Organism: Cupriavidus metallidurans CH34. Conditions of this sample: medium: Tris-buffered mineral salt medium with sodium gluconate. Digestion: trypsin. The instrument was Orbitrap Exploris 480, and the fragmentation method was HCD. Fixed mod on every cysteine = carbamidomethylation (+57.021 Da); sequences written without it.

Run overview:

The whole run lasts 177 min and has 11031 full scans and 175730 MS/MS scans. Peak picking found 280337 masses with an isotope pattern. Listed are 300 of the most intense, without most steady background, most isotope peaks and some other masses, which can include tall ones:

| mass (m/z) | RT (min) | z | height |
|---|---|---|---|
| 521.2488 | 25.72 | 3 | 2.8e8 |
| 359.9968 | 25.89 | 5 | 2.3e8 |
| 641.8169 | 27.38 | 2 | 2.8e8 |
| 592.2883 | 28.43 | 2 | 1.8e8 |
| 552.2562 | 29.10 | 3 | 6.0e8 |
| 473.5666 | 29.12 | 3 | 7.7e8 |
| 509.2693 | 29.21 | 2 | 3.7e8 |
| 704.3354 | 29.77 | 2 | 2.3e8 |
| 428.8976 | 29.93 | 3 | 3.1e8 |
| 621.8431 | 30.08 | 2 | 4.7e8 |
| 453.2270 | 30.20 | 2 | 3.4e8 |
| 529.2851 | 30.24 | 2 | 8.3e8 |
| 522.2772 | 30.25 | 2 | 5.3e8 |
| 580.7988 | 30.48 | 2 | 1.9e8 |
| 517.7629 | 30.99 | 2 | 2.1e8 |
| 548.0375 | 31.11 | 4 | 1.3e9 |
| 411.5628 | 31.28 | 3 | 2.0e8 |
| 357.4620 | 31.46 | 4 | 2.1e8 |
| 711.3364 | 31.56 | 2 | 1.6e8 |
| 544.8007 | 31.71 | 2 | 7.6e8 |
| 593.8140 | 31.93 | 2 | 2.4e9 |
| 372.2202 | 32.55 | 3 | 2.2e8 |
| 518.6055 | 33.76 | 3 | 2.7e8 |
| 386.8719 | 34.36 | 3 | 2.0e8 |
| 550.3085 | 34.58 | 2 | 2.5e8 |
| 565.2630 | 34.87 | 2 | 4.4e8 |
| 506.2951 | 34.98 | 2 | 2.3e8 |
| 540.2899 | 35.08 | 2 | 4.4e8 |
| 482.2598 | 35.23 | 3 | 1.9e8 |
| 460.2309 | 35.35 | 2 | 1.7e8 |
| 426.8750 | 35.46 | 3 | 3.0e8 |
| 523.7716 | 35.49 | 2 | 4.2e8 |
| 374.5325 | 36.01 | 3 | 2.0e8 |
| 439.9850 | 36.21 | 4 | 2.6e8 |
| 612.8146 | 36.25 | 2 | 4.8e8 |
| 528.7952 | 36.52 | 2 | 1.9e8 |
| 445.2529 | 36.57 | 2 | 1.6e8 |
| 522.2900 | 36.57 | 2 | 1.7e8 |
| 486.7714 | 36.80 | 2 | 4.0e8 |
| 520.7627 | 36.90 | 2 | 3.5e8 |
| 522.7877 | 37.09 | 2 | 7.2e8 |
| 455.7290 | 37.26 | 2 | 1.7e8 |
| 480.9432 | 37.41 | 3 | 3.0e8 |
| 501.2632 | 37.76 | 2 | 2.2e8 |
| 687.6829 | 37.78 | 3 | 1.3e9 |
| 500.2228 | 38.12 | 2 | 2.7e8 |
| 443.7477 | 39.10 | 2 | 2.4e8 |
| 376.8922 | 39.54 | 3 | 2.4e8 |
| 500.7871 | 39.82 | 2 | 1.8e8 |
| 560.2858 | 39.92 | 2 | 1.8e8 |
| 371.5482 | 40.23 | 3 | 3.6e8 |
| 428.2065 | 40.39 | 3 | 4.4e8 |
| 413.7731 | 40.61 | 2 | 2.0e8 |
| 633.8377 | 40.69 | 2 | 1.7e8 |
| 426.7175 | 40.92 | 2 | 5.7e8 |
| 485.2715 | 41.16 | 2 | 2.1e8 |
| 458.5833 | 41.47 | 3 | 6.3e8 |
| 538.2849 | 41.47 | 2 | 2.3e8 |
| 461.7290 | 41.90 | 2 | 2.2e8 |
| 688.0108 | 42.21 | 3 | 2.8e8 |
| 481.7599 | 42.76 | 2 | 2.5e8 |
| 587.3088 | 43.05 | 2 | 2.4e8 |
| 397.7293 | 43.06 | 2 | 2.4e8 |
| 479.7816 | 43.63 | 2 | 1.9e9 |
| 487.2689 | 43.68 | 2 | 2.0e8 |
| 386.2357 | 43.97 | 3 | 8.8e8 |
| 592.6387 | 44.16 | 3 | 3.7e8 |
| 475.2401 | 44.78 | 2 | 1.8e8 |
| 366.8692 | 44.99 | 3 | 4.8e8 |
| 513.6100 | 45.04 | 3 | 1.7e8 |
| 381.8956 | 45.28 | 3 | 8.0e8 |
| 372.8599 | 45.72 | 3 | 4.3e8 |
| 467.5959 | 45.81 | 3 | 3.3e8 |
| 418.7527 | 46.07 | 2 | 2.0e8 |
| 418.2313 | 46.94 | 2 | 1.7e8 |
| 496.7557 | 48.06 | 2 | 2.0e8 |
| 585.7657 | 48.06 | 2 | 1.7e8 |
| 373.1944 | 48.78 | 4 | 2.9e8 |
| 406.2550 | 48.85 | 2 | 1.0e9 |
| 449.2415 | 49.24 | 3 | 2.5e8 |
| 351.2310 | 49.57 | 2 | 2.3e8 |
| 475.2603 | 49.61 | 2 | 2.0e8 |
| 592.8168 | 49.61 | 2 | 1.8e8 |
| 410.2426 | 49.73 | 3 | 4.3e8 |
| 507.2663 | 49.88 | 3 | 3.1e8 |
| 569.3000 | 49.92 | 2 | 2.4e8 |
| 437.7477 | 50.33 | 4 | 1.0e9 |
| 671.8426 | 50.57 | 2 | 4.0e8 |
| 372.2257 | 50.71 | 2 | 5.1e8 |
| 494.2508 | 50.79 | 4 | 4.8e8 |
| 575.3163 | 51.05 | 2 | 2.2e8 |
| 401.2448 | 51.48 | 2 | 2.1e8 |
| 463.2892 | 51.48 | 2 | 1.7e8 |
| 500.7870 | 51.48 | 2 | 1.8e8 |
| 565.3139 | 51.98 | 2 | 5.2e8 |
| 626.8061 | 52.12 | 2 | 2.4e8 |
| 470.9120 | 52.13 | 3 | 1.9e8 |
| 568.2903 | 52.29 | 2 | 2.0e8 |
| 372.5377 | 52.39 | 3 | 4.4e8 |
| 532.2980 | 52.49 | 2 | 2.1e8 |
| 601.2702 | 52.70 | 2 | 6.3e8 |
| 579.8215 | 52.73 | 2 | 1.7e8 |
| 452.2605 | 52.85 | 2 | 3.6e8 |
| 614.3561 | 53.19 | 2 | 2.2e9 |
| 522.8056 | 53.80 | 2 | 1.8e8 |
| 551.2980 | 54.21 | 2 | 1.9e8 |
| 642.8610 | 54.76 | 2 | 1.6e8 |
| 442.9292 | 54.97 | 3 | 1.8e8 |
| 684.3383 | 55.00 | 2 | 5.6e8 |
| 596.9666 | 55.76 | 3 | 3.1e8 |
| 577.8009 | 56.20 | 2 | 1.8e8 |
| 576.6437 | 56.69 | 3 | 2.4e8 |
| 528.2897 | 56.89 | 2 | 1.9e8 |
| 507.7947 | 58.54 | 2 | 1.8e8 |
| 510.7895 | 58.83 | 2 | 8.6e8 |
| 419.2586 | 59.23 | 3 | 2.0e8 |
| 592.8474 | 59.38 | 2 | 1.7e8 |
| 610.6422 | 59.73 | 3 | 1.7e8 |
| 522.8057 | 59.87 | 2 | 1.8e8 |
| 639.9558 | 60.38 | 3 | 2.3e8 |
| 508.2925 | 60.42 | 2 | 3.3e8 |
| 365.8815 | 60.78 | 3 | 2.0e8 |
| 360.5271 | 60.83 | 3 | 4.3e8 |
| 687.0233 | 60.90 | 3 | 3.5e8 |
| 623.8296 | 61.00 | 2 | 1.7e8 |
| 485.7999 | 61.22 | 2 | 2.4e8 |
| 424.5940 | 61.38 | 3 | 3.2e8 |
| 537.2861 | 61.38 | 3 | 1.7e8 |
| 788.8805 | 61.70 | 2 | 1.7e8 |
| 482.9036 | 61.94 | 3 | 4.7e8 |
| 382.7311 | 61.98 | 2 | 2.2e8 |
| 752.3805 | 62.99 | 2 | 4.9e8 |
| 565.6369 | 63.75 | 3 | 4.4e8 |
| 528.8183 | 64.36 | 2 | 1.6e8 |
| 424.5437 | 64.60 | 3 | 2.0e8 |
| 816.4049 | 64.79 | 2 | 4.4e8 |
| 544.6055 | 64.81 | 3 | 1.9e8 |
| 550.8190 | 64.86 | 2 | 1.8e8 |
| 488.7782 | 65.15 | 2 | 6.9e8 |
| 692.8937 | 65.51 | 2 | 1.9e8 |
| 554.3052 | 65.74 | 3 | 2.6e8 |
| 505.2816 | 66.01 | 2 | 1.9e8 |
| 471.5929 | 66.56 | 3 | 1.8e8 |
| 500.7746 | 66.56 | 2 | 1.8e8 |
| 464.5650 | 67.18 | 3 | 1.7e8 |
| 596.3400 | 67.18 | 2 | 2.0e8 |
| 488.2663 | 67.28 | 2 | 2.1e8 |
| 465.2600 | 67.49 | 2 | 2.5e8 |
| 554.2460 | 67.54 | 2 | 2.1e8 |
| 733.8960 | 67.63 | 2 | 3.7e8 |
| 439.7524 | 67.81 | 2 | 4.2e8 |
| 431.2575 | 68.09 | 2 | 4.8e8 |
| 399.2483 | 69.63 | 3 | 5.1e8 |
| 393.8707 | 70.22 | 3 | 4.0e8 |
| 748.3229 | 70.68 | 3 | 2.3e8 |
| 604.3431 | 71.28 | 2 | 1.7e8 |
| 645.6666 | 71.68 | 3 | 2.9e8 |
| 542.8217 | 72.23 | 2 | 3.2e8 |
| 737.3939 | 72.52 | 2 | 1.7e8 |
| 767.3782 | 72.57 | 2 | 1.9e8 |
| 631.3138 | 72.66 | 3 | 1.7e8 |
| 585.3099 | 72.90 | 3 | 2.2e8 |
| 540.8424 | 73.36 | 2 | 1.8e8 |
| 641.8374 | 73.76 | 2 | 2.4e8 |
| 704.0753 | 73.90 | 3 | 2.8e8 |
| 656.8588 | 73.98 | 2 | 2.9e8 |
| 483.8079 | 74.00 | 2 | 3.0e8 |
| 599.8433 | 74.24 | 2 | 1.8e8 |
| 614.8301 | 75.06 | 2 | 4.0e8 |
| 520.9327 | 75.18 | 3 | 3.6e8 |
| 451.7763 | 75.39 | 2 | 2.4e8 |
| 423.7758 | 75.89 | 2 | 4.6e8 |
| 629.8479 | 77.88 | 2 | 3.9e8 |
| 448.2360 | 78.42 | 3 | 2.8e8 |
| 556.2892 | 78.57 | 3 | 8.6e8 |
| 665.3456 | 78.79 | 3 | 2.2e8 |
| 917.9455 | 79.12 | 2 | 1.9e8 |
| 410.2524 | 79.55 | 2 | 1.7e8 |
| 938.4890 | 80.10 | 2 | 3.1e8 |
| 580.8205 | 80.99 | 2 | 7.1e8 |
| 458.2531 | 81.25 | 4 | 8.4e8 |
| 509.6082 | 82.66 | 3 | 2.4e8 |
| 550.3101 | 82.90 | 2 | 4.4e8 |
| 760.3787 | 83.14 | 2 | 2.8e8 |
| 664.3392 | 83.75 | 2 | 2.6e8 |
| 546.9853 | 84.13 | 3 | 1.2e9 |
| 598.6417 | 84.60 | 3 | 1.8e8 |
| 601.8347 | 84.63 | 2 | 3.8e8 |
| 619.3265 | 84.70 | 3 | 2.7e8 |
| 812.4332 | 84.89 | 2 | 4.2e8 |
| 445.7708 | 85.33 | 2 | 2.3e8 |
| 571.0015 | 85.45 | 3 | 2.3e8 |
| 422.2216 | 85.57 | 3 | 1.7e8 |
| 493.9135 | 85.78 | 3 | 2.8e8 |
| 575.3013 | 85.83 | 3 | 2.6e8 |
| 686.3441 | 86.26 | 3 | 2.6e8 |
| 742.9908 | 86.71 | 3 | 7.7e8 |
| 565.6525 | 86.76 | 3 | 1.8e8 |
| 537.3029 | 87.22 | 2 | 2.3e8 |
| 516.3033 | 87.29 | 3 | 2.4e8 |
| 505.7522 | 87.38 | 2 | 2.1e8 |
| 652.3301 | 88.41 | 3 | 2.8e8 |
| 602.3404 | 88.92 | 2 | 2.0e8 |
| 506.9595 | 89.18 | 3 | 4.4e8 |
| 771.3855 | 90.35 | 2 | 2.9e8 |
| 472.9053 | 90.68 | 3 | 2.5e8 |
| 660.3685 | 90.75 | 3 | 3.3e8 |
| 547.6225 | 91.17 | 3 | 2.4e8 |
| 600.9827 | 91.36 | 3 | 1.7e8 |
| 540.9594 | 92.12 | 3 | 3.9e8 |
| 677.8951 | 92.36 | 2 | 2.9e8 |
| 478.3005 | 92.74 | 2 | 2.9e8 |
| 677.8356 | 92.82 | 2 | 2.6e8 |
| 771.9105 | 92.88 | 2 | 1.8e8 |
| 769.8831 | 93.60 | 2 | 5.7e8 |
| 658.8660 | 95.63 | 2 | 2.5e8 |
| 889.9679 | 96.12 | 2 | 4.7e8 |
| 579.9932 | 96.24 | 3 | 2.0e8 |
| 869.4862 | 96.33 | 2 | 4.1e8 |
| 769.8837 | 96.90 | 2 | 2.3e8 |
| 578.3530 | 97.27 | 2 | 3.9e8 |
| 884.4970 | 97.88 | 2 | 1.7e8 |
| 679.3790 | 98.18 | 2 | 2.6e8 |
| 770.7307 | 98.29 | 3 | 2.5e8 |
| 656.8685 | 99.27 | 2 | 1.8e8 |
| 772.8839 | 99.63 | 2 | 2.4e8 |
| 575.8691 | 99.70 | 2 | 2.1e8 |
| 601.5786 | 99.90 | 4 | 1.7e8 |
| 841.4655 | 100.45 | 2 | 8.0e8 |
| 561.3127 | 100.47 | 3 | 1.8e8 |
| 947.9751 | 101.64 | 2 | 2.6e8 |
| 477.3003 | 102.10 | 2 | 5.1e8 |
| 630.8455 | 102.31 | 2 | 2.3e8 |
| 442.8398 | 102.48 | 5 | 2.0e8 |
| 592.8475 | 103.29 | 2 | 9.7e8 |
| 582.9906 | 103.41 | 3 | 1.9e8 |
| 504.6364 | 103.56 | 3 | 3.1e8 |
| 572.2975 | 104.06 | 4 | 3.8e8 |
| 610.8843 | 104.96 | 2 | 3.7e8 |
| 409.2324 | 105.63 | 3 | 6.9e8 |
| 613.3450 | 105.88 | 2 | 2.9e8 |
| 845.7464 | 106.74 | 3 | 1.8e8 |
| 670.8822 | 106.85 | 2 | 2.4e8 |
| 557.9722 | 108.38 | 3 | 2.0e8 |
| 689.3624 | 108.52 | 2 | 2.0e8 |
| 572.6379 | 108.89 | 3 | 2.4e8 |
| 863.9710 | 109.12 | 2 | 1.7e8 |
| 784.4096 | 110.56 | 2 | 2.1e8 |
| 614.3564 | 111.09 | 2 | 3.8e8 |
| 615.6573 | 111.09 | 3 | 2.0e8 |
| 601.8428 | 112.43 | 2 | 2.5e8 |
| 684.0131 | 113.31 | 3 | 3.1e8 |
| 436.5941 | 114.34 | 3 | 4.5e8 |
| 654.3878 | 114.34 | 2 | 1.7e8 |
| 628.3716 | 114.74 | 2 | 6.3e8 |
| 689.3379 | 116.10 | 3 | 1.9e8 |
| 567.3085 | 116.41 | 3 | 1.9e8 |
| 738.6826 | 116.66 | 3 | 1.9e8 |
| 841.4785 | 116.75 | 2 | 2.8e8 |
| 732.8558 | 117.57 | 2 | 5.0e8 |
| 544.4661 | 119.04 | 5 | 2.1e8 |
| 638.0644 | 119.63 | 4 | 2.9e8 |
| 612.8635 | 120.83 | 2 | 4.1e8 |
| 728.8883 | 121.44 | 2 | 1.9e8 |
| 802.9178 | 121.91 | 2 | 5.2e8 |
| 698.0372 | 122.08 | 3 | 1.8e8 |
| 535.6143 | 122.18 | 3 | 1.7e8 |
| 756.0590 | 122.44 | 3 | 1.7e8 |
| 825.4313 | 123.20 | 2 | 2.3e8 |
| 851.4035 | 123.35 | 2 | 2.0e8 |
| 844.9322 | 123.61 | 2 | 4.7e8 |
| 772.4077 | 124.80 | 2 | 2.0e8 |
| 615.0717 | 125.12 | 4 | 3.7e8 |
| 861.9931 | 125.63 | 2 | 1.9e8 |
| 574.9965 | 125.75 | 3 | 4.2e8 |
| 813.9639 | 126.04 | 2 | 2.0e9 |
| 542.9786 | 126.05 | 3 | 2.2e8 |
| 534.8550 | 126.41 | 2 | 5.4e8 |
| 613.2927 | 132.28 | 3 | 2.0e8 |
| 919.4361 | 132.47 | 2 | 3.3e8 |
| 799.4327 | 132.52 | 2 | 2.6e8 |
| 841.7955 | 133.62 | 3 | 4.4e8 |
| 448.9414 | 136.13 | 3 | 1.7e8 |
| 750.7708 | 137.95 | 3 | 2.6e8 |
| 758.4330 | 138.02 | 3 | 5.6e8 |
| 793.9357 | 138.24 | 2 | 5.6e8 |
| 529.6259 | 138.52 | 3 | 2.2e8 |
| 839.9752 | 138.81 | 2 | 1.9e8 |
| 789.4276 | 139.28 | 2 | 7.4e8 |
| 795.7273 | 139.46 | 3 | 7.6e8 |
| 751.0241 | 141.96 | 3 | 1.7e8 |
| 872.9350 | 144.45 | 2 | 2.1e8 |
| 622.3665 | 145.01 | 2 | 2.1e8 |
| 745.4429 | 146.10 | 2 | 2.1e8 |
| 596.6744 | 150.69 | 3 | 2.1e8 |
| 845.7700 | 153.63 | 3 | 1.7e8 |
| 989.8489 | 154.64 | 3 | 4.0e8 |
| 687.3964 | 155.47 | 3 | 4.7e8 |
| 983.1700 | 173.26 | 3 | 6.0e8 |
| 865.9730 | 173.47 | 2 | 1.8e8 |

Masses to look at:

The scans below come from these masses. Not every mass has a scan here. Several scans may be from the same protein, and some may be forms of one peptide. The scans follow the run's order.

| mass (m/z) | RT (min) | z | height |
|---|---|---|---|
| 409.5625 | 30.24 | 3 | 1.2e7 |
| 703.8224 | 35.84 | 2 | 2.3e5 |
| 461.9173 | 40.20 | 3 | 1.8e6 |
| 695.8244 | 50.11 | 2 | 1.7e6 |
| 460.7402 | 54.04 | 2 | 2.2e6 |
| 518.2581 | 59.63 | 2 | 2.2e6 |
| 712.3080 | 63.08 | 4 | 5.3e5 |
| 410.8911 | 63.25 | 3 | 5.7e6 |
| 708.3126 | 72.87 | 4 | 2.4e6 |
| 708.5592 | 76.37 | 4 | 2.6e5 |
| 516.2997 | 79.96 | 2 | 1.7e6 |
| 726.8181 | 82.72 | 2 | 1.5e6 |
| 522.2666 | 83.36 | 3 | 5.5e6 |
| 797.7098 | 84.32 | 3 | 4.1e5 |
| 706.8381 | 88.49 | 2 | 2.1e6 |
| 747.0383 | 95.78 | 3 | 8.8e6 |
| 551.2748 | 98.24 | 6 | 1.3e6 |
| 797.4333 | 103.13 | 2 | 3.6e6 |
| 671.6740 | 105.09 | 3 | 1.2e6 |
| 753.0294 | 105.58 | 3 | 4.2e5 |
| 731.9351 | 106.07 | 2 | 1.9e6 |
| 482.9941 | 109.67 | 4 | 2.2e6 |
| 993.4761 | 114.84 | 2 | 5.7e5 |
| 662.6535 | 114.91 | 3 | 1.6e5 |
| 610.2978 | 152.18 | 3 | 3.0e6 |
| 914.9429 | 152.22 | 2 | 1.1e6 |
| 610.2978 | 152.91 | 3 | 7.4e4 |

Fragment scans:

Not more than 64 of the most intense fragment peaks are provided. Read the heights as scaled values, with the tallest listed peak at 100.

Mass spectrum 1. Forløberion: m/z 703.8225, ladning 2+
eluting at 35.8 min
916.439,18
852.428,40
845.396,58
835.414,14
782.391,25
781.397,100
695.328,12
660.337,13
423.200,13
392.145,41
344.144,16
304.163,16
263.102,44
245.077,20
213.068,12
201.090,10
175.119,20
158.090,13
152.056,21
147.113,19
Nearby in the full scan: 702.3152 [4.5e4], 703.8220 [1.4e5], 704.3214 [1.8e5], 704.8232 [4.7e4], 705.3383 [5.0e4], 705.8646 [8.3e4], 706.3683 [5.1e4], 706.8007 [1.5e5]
Peak annotations: y1 at 175.119, y7 at 845.396, y7(2+) at 423.200, y8 at 916.439, b2 at 263.102, b3 at 392.145, y1-NH3 at 158.090, y7-CH4SO at 781.397, y8-CH4SO at 852.428, internal DEV at 344.144
First choice: FDEVAPSPNQM(+15.99)R, good
Source protein: Homogentisate 1,2-dioxygenase (hmgA, Q1LF37)

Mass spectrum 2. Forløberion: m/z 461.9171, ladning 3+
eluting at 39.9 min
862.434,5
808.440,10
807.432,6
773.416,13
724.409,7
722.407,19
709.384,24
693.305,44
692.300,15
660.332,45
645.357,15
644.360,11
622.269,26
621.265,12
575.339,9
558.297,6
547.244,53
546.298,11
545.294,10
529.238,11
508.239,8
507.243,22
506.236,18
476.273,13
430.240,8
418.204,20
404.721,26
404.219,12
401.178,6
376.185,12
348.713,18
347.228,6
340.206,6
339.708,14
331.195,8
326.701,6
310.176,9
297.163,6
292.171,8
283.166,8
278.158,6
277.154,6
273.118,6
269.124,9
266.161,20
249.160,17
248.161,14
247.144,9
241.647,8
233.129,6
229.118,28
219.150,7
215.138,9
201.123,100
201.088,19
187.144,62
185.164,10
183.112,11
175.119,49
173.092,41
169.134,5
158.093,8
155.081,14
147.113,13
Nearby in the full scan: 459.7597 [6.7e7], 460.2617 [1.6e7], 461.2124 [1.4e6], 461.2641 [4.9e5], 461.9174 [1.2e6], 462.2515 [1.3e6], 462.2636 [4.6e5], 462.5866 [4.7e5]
Peak annotations: y1 at 175.119, y3 at 418.204, y4 at 547.244, y5 at 660.332, y6 at 773.416, b2 at 266.161, b6 at 724.409, y1-NH3 at 158.093, y2-NH3 at 273.118, y3-NH3 at 401.178, y4-H2O at 529.238, b5-H2O(2+) at 297.163
First choice: HKPFTLIEQDR, firm
Source protein: Homogentisate 1,2-dioxygenase (hmgA, Q1LF37)

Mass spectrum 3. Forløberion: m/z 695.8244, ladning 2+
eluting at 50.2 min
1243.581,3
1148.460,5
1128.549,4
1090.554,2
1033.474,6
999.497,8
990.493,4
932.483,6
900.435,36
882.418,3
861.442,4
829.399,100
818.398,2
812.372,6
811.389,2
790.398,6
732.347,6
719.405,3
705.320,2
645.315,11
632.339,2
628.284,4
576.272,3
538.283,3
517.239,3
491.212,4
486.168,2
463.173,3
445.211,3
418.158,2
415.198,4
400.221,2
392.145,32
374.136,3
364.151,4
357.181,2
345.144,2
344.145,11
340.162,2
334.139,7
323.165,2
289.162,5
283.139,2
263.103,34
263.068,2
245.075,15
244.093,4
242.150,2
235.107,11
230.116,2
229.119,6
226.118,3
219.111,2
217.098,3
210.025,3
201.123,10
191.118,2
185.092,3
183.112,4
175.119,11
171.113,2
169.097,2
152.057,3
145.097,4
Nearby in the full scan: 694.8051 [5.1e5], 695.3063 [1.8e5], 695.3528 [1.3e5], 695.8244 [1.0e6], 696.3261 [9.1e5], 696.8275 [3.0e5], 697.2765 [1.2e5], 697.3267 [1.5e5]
Relative to scan 1, the neutral mass is about 16.00 Da lighter. Shared peaks include scan 1's b2, b3 and y1. Moved by the same mass, divided by the ion's charge: scan 1's y7 to 829.399, y7(2+) to 415.198, y8 to 900.435.
Peak annotations: y1 at 175.119, y5 at 645.315, y6 at 732.347, y7 at 829.399, y7(2+) at 415.198, y8 at 900.435, y9 at 999.497, y10 at 1128.549, y11 at 1243.581, b2 at 263.103, b3 at 392.145, b4 at 491.212, y5-NH3 at 628.284, y7-H2O at 811.389, y7-NH3 at 812.372, y8-H2O at 882.418, b3-H2O at 374.136, a2 at 235.107, a3 at 364.151, internal AP at 169.097, internal VA at 171.113, internal PS at 185.092, internal EV-CO at 201.123, internal EV at 229.119, internal DE at 245.075, internal PNQ at 340.162, internal DEV at 344.145
First choice: FDEVAPSPNQMR, firm
Source protein: Homogentisate 1,2-dioxygenase (hmgA, Q1LF37)

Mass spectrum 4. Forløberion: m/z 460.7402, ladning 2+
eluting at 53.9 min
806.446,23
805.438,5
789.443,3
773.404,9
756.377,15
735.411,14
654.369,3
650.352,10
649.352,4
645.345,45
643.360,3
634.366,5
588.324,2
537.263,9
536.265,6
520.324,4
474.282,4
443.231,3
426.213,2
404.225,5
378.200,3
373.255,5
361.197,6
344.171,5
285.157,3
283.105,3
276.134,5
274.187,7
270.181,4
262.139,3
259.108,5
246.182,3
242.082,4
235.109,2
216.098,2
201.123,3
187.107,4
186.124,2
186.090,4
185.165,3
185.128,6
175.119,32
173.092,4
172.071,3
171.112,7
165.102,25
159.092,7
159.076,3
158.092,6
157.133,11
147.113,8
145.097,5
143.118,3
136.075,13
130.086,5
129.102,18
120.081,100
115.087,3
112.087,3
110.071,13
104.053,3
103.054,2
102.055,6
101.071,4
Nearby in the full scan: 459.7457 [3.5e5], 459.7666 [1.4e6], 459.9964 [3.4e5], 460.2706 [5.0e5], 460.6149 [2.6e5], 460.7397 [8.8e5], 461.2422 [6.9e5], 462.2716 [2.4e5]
Peak annotations: y1 at 175.119, y2 at 361.197, y3 at 474.282, y4 at 588.324, y5 at 645.345, y6 at 773.404, b2 at 276.134, y1-NH3 at 158.092, y2-NH3 at 344.171, y6-NH3 at 756.377, b2-NH3 at 259.108, internal GN at 172.071, internal GNL at 285.157, imm(Q) at 101.071, imm(R-NH3) at 112.087, imm(F) at 120.081, imm(W) at 159.092
First choice: FQGNLWR, firm
Source protein: Homogentisate 1,2-dioxygenase (hmgA, Q1LF37)

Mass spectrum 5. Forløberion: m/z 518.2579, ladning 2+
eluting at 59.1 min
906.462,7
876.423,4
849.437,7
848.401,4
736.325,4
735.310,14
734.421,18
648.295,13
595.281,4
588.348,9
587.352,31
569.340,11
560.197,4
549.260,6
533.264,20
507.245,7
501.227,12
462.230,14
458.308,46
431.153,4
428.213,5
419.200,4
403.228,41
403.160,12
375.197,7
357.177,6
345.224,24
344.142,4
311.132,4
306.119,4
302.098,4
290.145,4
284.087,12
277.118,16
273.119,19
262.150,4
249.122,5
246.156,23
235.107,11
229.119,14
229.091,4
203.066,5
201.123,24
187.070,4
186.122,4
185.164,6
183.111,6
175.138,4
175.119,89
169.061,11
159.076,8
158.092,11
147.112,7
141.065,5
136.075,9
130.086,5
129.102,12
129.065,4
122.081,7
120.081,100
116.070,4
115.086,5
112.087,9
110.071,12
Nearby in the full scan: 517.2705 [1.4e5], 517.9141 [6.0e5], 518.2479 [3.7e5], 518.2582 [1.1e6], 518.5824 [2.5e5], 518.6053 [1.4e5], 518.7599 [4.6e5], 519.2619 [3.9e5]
Peak annotations: y1 at 175.119, y2 at 246.156, y3 at 345.224, y4 at 458.308, y5 at 587.352, y6 at 734.421, y7 at 849.437, y8 at 906.462, b2 at 187.070, b3 at 302.098, y1-NH3 at 158.092, y5-H2O at 569.340, b2-H2O at 169.061, b3-H2O at 284.087, b4-H2O at 431.153, b5-H2O at 560.197, a2 at 159.076, internal FE-CO at 249.122, internal FE at 277.118, imm(R-NH3) at 112.087, imm(F) at 120.081
First choice: EGDFELVAR, firm
Source protein: Homogentisate 1,2-dioxygenase (hmgA, Q1LF37)

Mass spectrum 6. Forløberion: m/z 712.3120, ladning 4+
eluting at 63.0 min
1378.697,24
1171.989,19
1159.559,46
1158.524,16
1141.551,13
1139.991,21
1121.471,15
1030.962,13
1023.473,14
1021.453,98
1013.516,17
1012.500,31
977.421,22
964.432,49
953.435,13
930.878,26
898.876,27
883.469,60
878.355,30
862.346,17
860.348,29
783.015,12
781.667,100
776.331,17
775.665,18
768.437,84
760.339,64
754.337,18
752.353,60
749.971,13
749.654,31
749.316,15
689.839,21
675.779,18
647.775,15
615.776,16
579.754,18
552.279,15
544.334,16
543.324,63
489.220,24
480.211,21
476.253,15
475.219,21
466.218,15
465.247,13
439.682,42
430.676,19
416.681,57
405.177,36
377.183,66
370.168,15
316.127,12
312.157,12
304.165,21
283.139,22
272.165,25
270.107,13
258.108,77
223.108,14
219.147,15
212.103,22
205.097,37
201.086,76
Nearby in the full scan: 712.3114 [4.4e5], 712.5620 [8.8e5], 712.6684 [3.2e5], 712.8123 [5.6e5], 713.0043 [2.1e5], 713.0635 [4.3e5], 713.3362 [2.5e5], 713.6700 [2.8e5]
Peak annotations: y2 at 304.165, y4 at 552.279, y6 at 752.353, y8 at 964.432, y9 at 1021.453, y10 at 1158.524, y10(2+) at 579.754, y15(2+) at 862.346, y16(2+) at 930.878, y21(3+) at 749.316, y22(2+) at 1171.989, y22(3+) at 781.667, b2 at 201.086, b3 at 258.108, b4 at 405.177, y16-CH4SO(2+) at 898.876, y22-CH4SO(2+) at 1139.991, a4 at 377.183, internal PGG at 212.103, internal GPD at 270.107, internal PGGA at 283.139, y21(3+) M+1 at 749.654
First choice: AEGFVPGGASLHNCM(+15.99)SGHGPDAETFER, firm
Source protein: Homogentisate 1,2-dioxygenase (hmgA, Q1LF37)

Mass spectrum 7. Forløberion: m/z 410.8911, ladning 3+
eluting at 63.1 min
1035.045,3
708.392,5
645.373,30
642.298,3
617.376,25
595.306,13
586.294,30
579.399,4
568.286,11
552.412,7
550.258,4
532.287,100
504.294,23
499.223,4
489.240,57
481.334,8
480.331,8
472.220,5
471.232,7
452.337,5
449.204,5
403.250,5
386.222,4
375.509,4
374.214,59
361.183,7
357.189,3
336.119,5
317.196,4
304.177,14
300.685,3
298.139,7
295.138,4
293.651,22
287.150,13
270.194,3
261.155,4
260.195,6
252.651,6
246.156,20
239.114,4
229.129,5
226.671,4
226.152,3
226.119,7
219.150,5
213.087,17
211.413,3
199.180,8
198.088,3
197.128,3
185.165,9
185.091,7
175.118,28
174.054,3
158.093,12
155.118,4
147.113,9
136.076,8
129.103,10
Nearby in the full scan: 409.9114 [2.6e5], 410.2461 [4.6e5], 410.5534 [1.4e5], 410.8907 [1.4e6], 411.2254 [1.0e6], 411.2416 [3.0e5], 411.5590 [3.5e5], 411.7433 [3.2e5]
Peak annotations: y1 at 175.118, y2 at 246.156, y3 at 317.196, y4 at 374.214, y5 at 489.240, y6 at 586.294, y6(2+) at 293.651, b2 at 304.177, b3 at 403.250, b4 at 532.287, b5 at 645.373, y1-NH3 at 158.093, y2-NH3 at 229.129, y4-NH3 at 357.189, y5-H2O at 471.232, y5-NH3 at 472.220, y6-H2O at 568.286, b2-NH3 at 287.150, b3-NH3 at 386.222, a4 at 504.294, a5 at 617.376, internal PD-CO at 185.091, internal PD at 213.087
First choice: FRVELPDGAAR, firm
Source protein: Homogentisate 1,2-dioxygenase (hmgA, Q1LF37)

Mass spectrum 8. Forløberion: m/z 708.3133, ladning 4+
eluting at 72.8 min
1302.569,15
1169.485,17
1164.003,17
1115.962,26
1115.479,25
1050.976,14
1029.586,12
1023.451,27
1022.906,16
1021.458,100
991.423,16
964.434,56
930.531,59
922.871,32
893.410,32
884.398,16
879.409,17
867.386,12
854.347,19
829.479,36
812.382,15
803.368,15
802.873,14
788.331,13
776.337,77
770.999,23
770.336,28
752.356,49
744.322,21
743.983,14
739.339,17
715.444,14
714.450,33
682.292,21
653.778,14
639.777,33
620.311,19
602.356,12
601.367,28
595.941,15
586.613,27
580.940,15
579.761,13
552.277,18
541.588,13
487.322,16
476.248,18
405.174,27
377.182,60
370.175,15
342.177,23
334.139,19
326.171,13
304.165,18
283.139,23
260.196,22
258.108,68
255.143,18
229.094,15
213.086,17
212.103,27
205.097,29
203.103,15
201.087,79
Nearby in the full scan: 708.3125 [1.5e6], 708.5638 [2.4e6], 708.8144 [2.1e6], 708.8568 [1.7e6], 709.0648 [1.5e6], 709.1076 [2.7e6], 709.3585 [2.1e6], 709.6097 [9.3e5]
Compared with scan 6, this peptide measures about 15.99 Da lighter. Recurring here: that scan's b3, b4, y2, y4, y6, y8, y9 and y10(2+). Shifted by that mass, divided by the ion's charge: scan 6's y15(2+) to 854.347, y16(2+) to 922.871, y21(3+) to 743.983, y22(2+) to 1164.003, y22(3+) to 776.337.
Peak annotations: y2 at 304.165, y4 at 552.277, y6 at 752.356, y7 at 867.386, y8 at 964.434, y9 at 1021.458, y10(2+) at 579.761, y12 at 1302.569, y15(2+) at 854.347, y16(2+) at 922.871, y18(3+) at 682.292, y21(2+) at 1115.479, y21(3+) at 743.983, y22(2+) at 1164.003, y22(3+) at 776.337, b2 at 201.087, b3 at 258.108, b4 at 405.174, a4 at 377.182, internal GF at 205.097, internal PGG at 212.103, internal PD at 213.086, internal PGGA at 283.139, internal EGF at 334.139, internal PGGAS at 370.175, y21(3+) M+1 at 744.322
First choice: AEGFVPGGASLHNCMSGHGPDAETFER, firm
Source protein: Homogentisate 1,2-dioxygenase (hmgA, Q1LF37)

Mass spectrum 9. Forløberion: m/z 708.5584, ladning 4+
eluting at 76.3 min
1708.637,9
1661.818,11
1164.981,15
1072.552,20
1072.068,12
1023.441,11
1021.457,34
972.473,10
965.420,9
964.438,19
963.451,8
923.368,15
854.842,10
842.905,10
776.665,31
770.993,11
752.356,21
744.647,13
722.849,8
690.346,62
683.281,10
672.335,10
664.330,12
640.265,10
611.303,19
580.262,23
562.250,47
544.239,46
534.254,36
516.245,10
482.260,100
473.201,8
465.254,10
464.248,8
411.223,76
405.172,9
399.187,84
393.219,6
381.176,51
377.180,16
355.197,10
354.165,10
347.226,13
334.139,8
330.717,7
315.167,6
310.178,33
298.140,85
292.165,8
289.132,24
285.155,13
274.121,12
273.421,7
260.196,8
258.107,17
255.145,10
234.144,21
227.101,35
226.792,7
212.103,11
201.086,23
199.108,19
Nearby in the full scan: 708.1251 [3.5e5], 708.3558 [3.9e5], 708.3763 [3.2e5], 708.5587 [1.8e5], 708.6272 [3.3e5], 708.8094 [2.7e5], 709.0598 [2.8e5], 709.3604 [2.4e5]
Against scan 8, this peptide measures about 0.98 Da heavier. The peaks in common include scan 8's b2, b3, b4, y6, y8 and y9. Moved by the same mass, divided by the ion's charge: that scan's y15(2+) to 854.842, y16(2+) to 923.368, y22(3+) to 776.665.
Peak annotations: y6 at 752.356, y8 at 964.438, y9 at 1021.457, y15 at 1708.637, y15(2+) at 854.842, y16(2+) at 923.368, y18(2+) at 1023.441, y22(3+) at 776.665, b2 at 201.086, b3 at 258.107, b4 at 405.172, a4 at 377.180
First choice: AEGFVPGGASLHN(+0.98)CMSGHGPDAETFER, fair
Source protein: Homogentisate 1,2-dioxygenase (hmgA, Q1LF37), if the peptide is right

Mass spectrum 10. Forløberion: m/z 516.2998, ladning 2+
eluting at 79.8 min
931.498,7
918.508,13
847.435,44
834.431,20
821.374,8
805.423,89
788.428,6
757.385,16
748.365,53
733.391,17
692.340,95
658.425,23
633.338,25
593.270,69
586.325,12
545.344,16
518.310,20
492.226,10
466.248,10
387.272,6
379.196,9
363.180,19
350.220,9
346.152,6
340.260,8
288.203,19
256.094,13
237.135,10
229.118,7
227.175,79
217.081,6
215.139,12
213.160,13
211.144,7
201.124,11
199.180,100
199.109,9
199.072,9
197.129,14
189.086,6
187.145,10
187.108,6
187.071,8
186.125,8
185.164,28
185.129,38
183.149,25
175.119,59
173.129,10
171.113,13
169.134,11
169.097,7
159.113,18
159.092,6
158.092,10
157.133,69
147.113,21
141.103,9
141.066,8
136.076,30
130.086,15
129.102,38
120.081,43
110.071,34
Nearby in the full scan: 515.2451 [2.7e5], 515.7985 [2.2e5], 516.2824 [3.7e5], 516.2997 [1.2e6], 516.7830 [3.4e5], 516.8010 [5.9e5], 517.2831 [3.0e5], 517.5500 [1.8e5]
Peak annotations: y1 at 175.119, y3 at 363.180, y4 at 492.226, y5 at 593.270, y6 at 692.340, y7 at 805.423, y8 at 918.508, b2 at 227.175, b3 at 340.260, y1-NH3 at 158.092, y3-NH3 at 346.152, a2 at 199.180
First choice: LLIVTEMGR, firm
Source protein: Homogentisate 1,2-dioxygenase (hmgA, Q1LF37)
Further peaks fit a co-eluting peptide: ALVDDMLVR, 2+, precursor 516.28. Ions: b2 at 185.129, y3 at 387.272, y4 at 518.310, y5 at 633.338, y6 at 748.365, y7 at 847.435

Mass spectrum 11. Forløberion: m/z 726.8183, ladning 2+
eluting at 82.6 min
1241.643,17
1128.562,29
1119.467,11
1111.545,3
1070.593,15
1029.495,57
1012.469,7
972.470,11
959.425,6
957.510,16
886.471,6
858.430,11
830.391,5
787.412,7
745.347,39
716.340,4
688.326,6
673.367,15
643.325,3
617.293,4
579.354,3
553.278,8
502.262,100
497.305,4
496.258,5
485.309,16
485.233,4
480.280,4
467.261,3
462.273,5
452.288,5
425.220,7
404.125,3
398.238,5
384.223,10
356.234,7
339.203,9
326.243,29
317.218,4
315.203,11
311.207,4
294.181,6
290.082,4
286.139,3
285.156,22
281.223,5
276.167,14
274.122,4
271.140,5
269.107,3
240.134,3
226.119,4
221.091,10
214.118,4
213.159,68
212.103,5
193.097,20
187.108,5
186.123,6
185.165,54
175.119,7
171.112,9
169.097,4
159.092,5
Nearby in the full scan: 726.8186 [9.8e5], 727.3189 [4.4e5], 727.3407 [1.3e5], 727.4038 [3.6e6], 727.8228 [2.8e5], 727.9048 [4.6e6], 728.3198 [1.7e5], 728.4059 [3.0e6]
Peak annotations: y2 at 294.181, y3 at 425.220, y4 at 496.258, y5 at 553.278, y6 at 716.340, y7 at 830.391, y8 at 959.425, b2 at 221.091, y2-H2O at 276.167, a2 at 193.097
First choice: GYICENYGAMFK, good
Source protein: Homogentisate 1,2-dioxygenase (hmgA, Q1LF37)

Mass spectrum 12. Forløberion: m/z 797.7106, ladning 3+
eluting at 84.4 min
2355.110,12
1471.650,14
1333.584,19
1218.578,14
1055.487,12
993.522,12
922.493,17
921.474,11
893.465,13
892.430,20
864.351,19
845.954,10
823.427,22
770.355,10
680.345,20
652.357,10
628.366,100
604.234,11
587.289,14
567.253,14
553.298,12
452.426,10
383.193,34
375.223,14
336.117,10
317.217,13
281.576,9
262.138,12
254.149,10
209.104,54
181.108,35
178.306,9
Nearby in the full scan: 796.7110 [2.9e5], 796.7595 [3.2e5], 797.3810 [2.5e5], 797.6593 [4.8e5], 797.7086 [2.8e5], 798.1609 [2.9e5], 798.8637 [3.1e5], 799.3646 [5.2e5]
Peak annotations: y3 at 317.217, y7 at 892.430, y8 at 1055.487, y9 at 1218.578, y10 at 1333.584, b2 at 209.104, b6 at 567.253, b7 at 680.345, b9 at 921.474, b11(2+) at 587.289, a2 at 181.108
First choice: HAAESALLQHDYYTCWQGLK, good
Source protein: Homogentisate 1,2-dioxygenase (hmgA, Q1LF37)

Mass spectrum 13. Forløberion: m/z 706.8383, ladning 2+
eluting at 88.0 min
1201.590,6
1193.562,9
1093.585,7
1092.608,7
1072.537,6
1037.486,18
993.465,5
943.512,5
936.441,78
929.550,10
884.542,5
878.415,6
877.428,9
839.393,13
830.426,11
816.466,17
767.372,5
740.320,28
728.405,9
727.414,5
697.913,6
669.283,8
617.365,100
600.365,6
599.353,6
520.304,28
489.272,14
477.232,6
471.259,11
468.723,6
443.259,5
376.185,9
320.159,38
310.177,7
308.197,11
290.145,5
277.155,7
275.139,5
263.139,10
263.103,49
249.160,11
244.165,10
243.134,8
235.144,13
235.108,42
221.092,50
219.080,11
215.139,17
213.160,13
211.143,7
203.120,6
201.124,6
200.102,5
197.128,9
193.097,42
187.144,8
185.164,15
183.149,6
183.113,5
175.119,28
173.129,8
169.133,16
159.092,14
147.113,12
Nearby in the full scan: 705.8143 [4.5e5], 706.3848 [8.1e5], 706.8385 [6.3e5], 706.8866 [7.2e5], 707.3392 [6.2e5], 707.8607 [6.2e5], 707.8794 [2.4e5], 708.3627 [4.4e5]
Peak annotations: y1 at 175.119, y2 at 290.145, y5 at 669.283, y6 at 740.320, y7 at 839.393, y8 at 936.441, y8(2+) at 468.723, y9 at 1037.486, b2 at 263.103, b3 at 376.185, b4 at 477.232, a2 at 235.108
First choice: DFLTPVASYEDR, firm
Source protein: Homogentisate 1,2-dioxygenase (hmgA, Q1LF37)
Further peaks fit a co-eluting peptide: GYVYIAQPPLYK, 2+, precursor 706.39. Ions: y1 at 147.113, b2 at 221.092, y2 at 310.177, b3 at 320.159, y5 at 617.365, y8 at 929.550, y9 at 1092.608

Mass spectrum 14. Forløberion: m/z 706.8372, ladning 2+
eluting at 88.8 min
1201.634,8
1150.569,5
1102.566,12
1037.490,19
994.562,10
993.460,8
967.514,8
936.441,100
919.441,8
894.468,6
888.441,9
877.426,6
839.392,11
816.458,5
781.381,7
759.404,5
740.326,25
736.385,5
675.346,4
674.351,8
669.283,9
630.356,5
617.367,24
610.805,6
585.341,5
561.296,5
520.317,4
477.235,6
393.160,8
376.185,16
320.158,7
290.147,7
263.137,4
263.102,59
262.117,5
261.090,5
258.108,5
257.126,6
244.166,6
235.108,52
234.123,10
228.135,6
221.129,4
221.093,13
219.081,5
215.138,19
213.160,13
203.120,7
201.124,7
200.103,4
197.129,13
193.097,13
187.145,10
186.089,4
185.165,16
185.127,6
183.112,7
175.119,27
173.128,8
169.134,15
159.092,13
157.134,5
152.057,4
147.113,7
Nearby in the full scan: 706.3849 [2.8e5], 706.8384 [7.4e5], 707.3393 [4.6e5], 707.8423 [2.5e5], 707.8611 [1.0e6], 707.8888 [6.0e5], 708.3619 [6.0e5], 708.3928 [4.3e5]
Same precursor as scan 13. Shared peaks include that scan's b4, y1, y2, y5, y6, y7, y8 and y9.
Peak annotations: y1 at 175.119, y2 at 290.147, y5 at 669.283, y6 at 740.326, y7 at 839.392, y8 at 936.441, y9 at 1037.490, y10 at 1150.569, b2 at 263.102, b3 at 376.185, b4 at 477.235, a2 at 235.108, internal PV-CO at 169.134, internal LT-CO at 187.145, internal PV at 197.129, internal LT at 215.138
First choice: DFLTPVASYEDR, firm
Source protein: Homogentisate 1,2-dioxygenase (hmgA, Q1LF37)
Further peaks fit a co-eluting peptide: IVVTIEEGVAEVR, 2+, precursor 707.40. Ions: b2 at 213.160, y6 at 630.356, y7 at 759.404, y8 at 888.441, y10 at 1102.566, y11 at 1201.634

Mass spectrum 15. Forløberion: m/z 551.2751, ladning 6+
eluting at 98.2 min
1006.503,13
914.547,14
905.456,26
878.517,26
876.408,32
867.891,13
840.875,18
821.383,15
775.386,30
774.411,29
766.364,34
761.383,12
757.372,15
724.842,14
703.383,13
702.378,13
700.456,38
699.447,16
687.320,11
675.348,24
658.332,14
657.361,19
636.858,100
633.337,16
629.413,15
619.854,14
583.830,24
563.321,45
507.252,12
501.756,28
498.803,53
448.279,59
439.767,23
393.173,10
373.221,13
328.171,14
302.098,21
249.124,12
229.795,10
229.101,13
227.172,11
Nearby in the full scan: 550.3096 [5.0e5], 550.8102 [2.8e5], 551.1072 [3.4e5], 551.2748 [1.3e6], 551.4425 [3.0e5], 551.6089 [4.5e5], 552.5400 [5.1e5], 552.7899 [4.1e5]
Peak annotations: y3 at 373.221, y8(2+) at 448.279, y9(2+) at 498.803, y10(2+) at 563.321, y11(2+) at 636.858, y12(2+) at 702.378, b14(2+) at 724.842, b17(2+) at 876.408, y8-NH3 at 878.517, y8-NH3(2+) at 439.767, b15-H2O(2+) at 766.364, b17-NH3(2+) at 867.891
First choice: ASASDTSKPHHITDTMAFMFETPGVIRPTR picked at isotope +1, good
Source protein: Homogentisate 1,2-dioxygenase (hmgA, Q1LF37)

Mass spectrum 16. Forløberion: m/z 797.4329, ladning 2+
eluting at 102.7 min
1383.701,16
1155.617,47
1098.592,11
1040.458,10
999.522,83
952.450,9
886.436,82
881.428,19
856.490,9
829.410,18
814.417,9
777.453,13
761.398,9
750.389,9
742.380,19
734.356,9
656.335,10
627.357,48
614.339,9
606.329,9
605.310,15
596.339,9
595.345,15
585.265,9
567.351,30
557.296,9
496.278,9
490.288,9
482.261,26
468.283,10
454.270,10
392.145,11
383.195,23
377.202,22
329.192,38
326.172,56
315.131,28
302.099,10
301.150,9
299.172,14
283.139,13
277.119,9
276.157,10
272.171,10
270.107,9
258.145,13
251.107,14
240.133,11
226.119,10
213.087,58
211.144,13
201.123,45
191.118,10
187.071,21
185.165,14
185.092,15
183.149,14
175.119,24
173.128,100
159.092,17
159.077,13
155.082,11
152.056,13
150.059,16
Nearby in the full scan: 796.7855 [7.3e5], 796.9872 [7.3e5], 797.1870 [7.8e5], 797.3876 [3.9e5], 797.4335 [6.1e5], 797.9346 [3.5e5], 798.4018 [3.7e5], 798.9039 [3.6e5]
Peak annotations: y1 at 175.119, y2 at 272.171, y6 at 627.357, y7 at 742.380, y8 at 829.410, y9 at 886.436, y10 at 999.522, y11 at 1098.592, y12 at 1155.617, b2 at 211.144, b3 at 326.172, b5 at 496.278, b6 at 595.345, a2 at 183.149, a5 at 468.283, a6 at 567.351, internal IGS-H2O at 240.133, internal IGS at 258.145, internal ANP at 283.139, internal LAN at 299.172, internal PDLG at 383.195, internal PDLGV at 482.261
First choice: LPDLGVIGSN(+0.98)GLANPR, firm
Source protein: Homogentisate 1,2-dioxygenase (hmgA, Q1LF37)

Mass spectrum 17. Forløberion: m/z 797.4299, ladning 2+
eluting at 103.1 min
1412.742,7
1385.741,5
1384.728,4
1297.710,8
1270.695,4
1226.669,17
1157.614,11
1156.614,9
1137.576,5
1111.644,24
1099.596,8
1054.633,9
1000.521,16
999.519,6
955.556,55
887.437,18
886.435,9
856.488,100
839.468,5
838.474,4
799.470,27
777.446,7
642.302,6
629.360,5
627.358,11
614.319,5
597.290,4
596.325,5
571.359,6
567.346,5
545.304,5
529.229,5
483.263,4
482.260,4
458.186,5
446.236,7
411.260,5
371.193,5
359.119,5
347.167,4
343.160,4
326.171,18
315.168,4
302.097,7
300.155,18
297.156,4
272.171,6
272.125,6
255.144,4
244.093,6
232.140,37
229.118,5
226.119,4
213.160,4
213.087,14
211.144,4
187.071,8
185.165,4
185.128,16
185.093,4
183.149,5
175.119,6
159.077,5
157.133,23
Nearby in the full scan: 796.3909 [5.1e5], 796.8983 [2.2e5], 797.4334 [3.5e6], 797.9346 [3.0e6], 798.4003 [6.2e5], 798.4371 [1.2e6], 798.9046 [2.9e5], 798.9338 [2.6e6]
The same precursor as scan 16 and at about the same time. The peaks in common include scan 16's b2, b3, y1, y2, y6, y9 and y10.
Peak annotations: y1 at 175.119, y2 at 272.171, y6 at 627.358, y9 at 886.435, y10 at 999.519, b2 at 211.144, b3 at 326.171, y2-NH3 at 255.144, a2 at 183.149
First choice: LPDLGVIGSN(+0.98)GLANPR, tentative
Source protein: Homogentisate 1,2-dioxygenase (hmgA, Q1LF37), if the peptide is right

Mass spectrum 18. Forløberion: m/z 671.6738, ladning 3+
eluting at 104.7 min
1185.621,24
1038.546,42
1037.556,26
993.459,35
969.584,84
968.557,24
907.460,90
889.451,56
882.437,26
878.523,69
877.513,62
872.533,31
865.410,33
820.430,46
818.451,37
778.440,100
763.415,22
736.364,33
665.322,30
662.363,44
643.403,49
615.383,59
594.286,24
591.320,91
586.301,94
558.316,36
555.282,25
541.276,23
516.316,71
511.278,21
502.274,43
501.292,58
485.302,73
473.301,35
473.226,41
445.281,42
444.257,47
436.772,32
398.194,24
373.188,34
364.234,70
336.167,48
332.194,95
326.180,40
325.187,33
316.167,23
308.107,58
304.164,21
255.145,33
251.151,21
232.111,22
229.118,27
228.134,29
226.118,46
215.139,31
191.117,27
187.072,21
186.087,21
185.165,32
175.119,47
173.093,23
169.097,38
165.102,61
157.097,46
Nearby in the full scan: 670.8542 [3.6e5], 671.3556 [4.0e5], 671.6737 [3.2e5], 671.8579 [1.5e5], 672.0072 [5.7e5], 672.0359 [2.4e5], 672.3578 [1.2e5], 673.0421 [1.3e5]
Peak annotations: y1 at 175.119, y4 at 444.257, y5 at 591.320, y6 at 662.363, y7 at 763.415, y8 at 820.430, y9 at 907.460, b2 at 169.097, b5 at 502.274, b6 at 665.322, b7 at 736.364, b8 at 865.410, b9 at 993.459, y2-NH3 at 255.145, y3-NH3 at 326.180, y9-H2O at 889.451, a3 at 304.164
First choice: APYGLYAEQLSGTAFTAPR, firm
Source protein: Homogentisate 1,2-dioxygenase (hmgA, Q1LF37)
Further peaks fit a co-eluting peptide: GVFCVYVAIGQK, 2+, precursor 670.85. Ions: b2 at 157.097, y3 at 332.194, y5 at 516.316, y6 at 615.383, y7 at 778.440, y8 at 877.513

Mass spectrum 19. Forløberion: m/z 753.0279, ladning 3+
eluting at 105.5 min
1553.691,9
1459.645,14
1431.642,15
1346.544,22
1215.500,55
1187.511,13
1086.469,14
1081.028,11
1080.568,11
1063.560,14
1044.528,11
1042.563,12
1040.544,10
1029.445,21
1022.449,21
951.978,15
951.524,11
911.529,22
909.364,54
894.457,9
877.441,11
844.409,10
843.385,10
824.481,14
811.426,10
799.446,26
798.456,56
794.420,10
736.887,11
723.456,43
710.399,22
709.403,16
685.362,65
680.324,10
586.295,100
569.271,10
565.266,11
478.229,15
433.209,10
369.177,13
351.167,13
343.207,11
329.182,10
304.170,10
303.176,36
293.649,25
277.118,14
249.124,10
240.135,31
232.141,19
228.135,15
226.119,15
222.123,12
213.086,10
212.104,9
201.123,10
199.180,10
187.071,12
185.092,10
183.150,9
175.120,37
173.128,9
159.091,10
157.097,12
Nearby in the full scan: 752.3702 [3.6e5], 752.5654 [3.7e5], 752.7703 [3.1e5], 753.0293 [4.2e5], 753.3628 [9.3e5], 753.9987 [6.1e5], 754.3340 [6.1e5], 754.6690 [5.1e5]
Peak annotations: y1 at 175.120, y2 at 232.141, y5 at 586.295, y5(2+) at 293.649, y6 at 685.362, y7 at 798.456, y8 at 911.529, y9 at 1042.563, b6 at 843.385, b8 at 1029.445, b9 at 1086.469, b10 at 1215.500, b11 at 1346.544, b12 at 1459.645, y5-NH3 at 569.271, a10 at 1187.511, a12 at 1431.642, internal AD at 187.071, internal PQ at 226.119
First choice: DRFFYNADGEMLIVPQEGR, firm
Source protein: Homogentisate 1,2-dioxygenase (hmgA, Q1LF37)

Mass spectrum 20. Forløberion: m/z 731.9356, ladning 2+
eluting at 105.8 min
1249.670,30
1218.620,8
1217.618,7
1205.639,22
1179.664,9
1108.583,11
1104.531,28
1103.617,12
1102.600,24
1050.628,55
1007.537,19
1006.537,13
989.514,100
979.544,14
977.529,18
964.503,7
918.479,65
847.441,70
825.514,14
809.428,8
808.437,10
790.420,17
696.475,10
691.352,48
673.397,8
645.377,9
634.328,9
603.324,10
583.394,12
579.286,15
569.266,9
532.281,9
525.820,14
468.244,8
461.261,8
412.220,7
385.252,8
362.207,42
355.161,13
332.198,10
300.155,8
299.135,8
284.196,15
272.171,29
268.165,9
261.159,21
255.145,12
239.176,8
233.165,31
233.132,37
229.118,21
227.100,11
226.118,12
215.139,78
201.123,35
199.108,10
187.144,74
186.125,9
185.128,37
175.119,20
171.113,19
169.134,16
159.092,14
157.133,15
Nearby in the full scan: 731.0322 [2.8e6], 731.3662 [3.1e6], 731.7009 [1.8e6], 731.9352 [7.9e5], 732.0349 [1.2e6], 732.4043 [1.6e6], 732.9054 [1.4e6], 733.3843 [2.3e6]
Peak annotations: y1 at 175.119, y2 at 272.171, y3 at 385.252, y5 at 583.394, y6 at 696.475, y7 at 825.514, y9 at 1050.628, y9(2+) at 525.820, y10 at 1179.664, b2 at 185.128, b3 at 284.196, b9 at 979.544, y2-NH3 at 255.145, a2 at 157.133
First choice: LAVEPQEIVVIPR, firm
Source protein: Homogentisate 1,2-dioxygenase (hmgA, Q1LF37)
Further peaks fit a co-eluting peptide: TIFIAAGVGSFQPR, 2+, precursor 732.40. Ions: b2 at 215.139, b3 at 362.207, y5 at 634.328, y6 at 691.352, y7 at 790.420, y8 at 847.441, y9 at 918.479, y10 at 989.514, y11 at 1102.600, y12 at 1249.670

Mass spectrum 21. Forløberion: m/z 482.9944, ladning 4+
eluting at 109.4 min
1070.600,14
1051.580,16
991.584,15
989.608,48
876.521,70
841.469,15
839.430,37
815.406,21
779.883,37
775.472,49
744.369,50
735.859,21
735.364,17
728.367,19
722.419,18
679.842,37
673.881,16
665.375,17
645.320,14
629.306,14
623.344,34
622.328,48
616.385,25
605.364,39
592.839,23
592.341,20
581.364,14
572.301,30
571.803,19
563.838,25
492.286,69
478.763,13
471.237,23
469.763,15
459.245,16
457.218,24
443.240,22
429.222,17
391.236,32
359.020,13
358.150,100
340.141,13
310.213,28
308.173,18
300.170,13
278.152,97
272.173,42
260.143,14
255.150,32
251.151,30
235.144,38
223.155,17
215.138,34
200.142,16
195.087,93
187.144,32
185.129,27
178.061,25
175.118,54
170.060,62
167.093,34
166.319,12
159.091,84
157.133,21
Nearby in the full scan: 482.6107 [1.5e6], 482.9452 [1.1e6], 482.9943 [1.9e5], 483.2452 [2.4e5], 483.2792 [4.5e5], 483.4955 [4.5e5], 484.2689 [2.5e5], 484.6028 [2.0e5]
Peak annotations: y1 at 175.118, y3 at 459.245, y4 at 645.320, y6 at 839.430, y8(2+) at 571.803, y9(2+) at 622.328, y10(2+) at 679.842, y11(2+) at 744.369, y12(2+) at 779.883, y13(2+) at 815.406, b2 at 300.170, b12(2+) at 735.859, y11-H2O(2+) at 735.364, a2 at 272.173, imm(W) at 159.091
First choice: WLAAEDTFRPPWFHR, firm
Source protein: Homogentisate 1,2-dioxygenase (hmgA, Q1LF37)
Further peaks fit a co-eluting peptide: VYGHLTGLLTLMK, 3+, precursor 482.61. Ions: y2 at 278.152, y3 at 391.236, b4 at 457.218, y4 at 492.286, b7 at 728.367, y7 at 775.472, y8 at 876.521, y9 at 989.608

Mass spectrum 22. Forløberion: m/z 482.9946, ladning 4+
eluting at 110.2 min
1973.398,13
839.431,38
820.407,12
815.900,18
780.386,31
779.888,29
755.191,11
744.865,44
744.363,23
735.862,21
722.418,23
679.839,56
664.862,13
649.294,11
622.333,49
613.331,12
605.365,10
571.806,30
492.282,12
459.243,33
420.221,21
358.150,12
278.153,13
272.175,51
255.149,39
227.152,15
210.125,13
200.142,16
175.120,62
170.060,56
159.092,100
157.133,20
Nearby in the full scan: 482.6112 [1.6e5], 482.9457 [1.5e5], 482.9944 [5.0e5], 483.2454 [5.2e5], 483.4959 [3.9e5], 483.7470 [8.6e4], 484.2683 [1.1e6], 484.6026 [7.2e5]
Same precursor as scan 21. Shared peaks include scan 21's y1, y3, y6, y8(2+), y9(2+), y10(2+), y11(2+) and y12(2+).
Peak annotations: y1 at 175.120, y3 at 459.243, y6 at 839.431, y6(2+) at 420.221, y8(2+) at 571.806, y9(2+) at 622.333, y10(2+) at 679.839, y11(2+) at 744.363, y12(2+) at 779.888, b12(2+) at 735.862, y9-H2O(2+) at 613.331, a2 at 272.175, imm(W) at 159.092, y12(2+) M+1 at 780.386
First choice: WLAAEDTFRPPWFHR, firm
Source protein: Homogentisate 1,2-dioxygenase (hmgA, Q1LF37)

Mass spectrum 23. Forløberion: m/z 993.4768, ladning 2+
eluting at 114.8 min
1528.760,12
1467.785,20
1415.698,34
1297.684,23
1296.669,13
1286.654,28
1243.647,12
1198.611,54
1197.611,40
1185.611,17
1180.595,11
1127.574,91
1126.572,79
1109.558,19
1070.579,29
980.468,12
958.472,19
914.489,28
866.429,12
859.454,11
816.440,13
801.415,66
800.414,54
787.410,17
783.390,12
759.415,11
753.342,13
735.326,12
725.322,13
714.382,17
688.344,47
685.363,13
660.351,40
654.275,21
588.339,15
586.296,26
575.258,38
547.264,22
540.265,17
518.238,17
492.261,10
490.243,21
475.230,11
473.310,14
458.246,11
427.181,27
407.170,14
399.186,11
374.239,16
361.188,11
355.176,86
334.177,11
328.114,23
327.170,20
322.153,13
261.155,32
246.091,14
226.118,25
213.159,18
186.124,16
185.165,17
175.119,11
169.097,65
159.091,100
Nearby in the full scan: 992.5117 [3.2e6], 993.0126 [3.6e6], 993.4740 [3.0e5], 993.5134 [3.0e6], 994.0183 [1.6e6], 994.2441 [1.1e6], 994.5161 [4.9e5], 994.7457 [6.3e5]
Against scan 19, this peptide measures about 271.12 Da lighter. Recurring here: that scan's y1, y5 and y6.
Peak annotations: y1 at 175.119, y3 at 361.188, y5 at 586.296, y6 at 685.363, y14 at 1528.760
First choice: FFYNADGEMLIVPQEGR, good
Source protein: Homogentisate 1,2-dioxygenase (hmgA, Q1LF37)

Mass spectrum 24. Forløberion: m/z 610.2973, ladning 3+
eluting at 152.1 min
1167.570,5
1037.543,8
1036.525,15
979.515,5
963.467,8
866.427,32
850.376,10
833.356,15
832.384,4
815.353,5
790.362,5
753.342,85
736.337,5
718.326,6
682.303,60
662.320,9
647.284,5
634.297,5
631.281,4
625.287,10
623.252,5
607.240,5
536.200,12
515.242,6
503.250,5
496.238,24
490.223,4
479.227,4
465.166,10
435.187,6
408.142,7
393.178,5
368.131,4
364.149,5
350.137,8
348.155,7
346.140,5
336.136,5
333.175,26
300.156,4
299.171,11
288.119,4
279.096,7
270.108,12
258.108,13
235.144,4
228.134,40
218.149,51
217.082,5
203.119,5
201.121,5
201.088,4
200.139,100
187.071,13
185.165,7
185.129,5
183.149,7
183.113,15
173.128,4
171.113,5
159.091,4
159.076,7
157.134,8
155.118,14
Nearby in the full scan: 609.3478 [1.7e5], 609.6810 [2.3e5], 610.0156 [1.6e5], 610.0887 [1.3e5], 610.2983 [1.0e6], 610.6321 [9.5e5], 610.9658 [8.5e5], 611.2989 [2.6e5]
Peak annotations: y2 at 218.149, y3 at 333.175, y4 at 496.238, y5 at 625.287, y6 at 682.303, y7 at 753.342, y8 at 866.427, y9 at 979.515, y10 at 1036.525, y11 at 1167.570, b2 at 228.134, b3 at 299.171, b5 at 515.242, b6 at 662.320, b8 at 850.376, b9 at 963.467, y2-NH3 at 201.121, b8-NH3 at 833.356, a2 at 200.139, internal IA-CO at 157.134, internal AS at 159.076, internal GL at 171.113, internal IA at 185.129, internal GE at 187.071, internal SE at 217.082, internal AGE at 258.108, internal ASE-H2O at 270.108, internal YD at 279.096, internal ASE at 288.119, internal FMG at 336.136, internal SEF-H2O at 346.140, internal GEY at 350.137, internal SEF at 364.149, internal EYD at 408.142, internal ASEF at 435.187
First choice: NIASEFMGLIAGEYDAK, firm
Source protein: Homogentisate 1,2-dioxygenase (hmgA, Q1LF37)

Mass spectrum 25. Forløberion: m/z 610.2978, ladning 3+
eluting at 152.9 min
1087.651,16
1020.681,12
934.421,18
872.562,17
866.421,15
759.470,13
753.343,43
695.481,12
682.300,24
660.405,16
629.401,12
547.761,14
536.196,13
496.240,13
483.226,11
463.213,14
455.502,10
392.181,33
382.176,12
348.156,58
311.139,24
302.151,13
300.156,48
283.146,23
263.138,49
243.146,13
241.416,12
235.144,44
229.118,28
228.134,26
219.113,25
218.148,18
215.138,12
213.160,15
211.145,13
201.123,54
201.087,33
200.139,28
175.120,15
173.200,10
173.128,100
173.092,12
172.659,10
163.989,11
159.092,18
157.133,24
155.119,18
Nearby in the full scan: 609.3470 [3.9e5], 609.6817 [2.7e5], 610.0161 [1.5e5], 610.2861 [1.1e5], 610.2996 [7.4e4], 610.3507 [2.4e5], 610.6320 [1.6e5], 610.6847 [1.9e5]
Same precursor as scan 24. The peaks in common include that scan's b2, y2, y4, y6, y7 and y8.
Peak annotations: y2 at 218.148, y4 at 496.240, y6 at 682.300, y7 at 753.343, y8 at 866.421, b2 at 228.134, y2-NH3 at 201.123, a2 at 200.139, internal MGL at 302.151
First choice: NIASEFMGLIAGEYDAK, good
Source protein: Homogentisate 1,2-dioxygenase (hmgA, Q1LF37)

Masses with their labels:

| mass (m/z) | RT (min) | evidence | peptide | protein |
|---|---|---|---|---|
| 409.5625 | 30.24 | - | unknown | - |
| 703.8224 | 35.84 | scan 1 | FDEVAPSPNQM(+15.99)R | hmgA |
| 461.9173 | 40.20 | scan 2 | HKPFTLIEQDR | hmgA |
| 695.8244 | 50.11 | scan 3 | FDEVAPSPNQMR | hmgA |
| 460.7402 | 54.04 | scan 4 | FQGNLWR | hmgA |
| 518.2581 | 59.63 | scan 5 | EGDFELVAR | hmgA |
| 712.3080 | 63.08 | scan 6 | AEGFVPGGASLHNCM(+15.99)SGHGPDAETFER | hmgA |
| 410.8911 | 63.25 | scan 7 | FRVELPDGAAR | hmgA |
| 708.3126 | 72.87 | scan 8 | AEGFVPGGASLHNCMSGHGPDAETFER | hmgA |
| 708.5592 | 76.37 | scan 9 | AEGFVPGGASLHN(+0.98)CMSGHGPDAETFER (uncertain) | hmgA, if the peptide is right |
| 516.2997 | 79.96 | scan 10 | LLIVTEMGR | hmgA |
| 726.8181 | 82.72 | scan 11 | GYICENYGAMFK | hmgA |
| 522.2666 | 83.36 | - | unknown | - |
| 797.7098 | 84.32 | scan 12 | HAAESALLQHDYYTCWQGLK | hmgA |
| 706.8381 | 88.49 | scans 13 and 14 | DFLTPVASYEDR | hmgA |
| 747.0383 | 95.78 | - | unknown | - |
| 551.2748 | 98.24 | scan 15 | ASASDTSKPHHITDTMAFMFETPGVIRPTR picked at isotope +1 | hmgA |
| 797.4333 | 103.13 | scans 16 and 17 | LPDLGVIGSN(+0.98)GLANPR | hmgA |
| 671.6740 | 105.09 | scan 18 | APYGLYAEQLSGTAFTAPR | hmgA |
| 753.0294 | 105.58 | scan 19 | DRFFYNADGEMLIVPQEGR | hmgA |
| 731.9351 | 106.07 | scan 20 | LAVEPQEIVVIPR | hmgA |
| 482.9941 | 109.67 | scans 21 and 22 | WLAAEDTFRPPWFHR | hmgA |
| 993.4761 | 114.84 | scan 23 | FFYNADGEMLIVPQEGR | hmgA |
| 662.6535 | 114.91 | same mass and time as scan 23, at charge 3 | FFYNADGEMLIVPQEGR | hmgA |
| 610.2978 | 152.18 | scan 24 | NIASEFMGLIAGEYDAK | hmgA |
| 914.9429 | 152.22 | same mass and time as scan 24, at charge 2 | NIASEFMGLIAGEYDAK | hmgA |
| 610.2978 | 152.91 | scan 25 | NIASEFMGLIAGEYDAK | hmgA |

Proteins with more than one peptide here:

- Scans 1, 2, 3, 4, 5, 6, 7, 8, 10, 11, 12, 13, 14, 15, 16, 18, 19, 20, 21, 22, 23, 24 and 25: 18 peptides of Homogentisate 1,2-dioxygenase (hmgA, Q1LF37). These scans cover residues 43-61, 78-88, 93-104, 149-189, 193-259 and 326-434 of its 442 residues. Scans 9 and 17 may belong here too.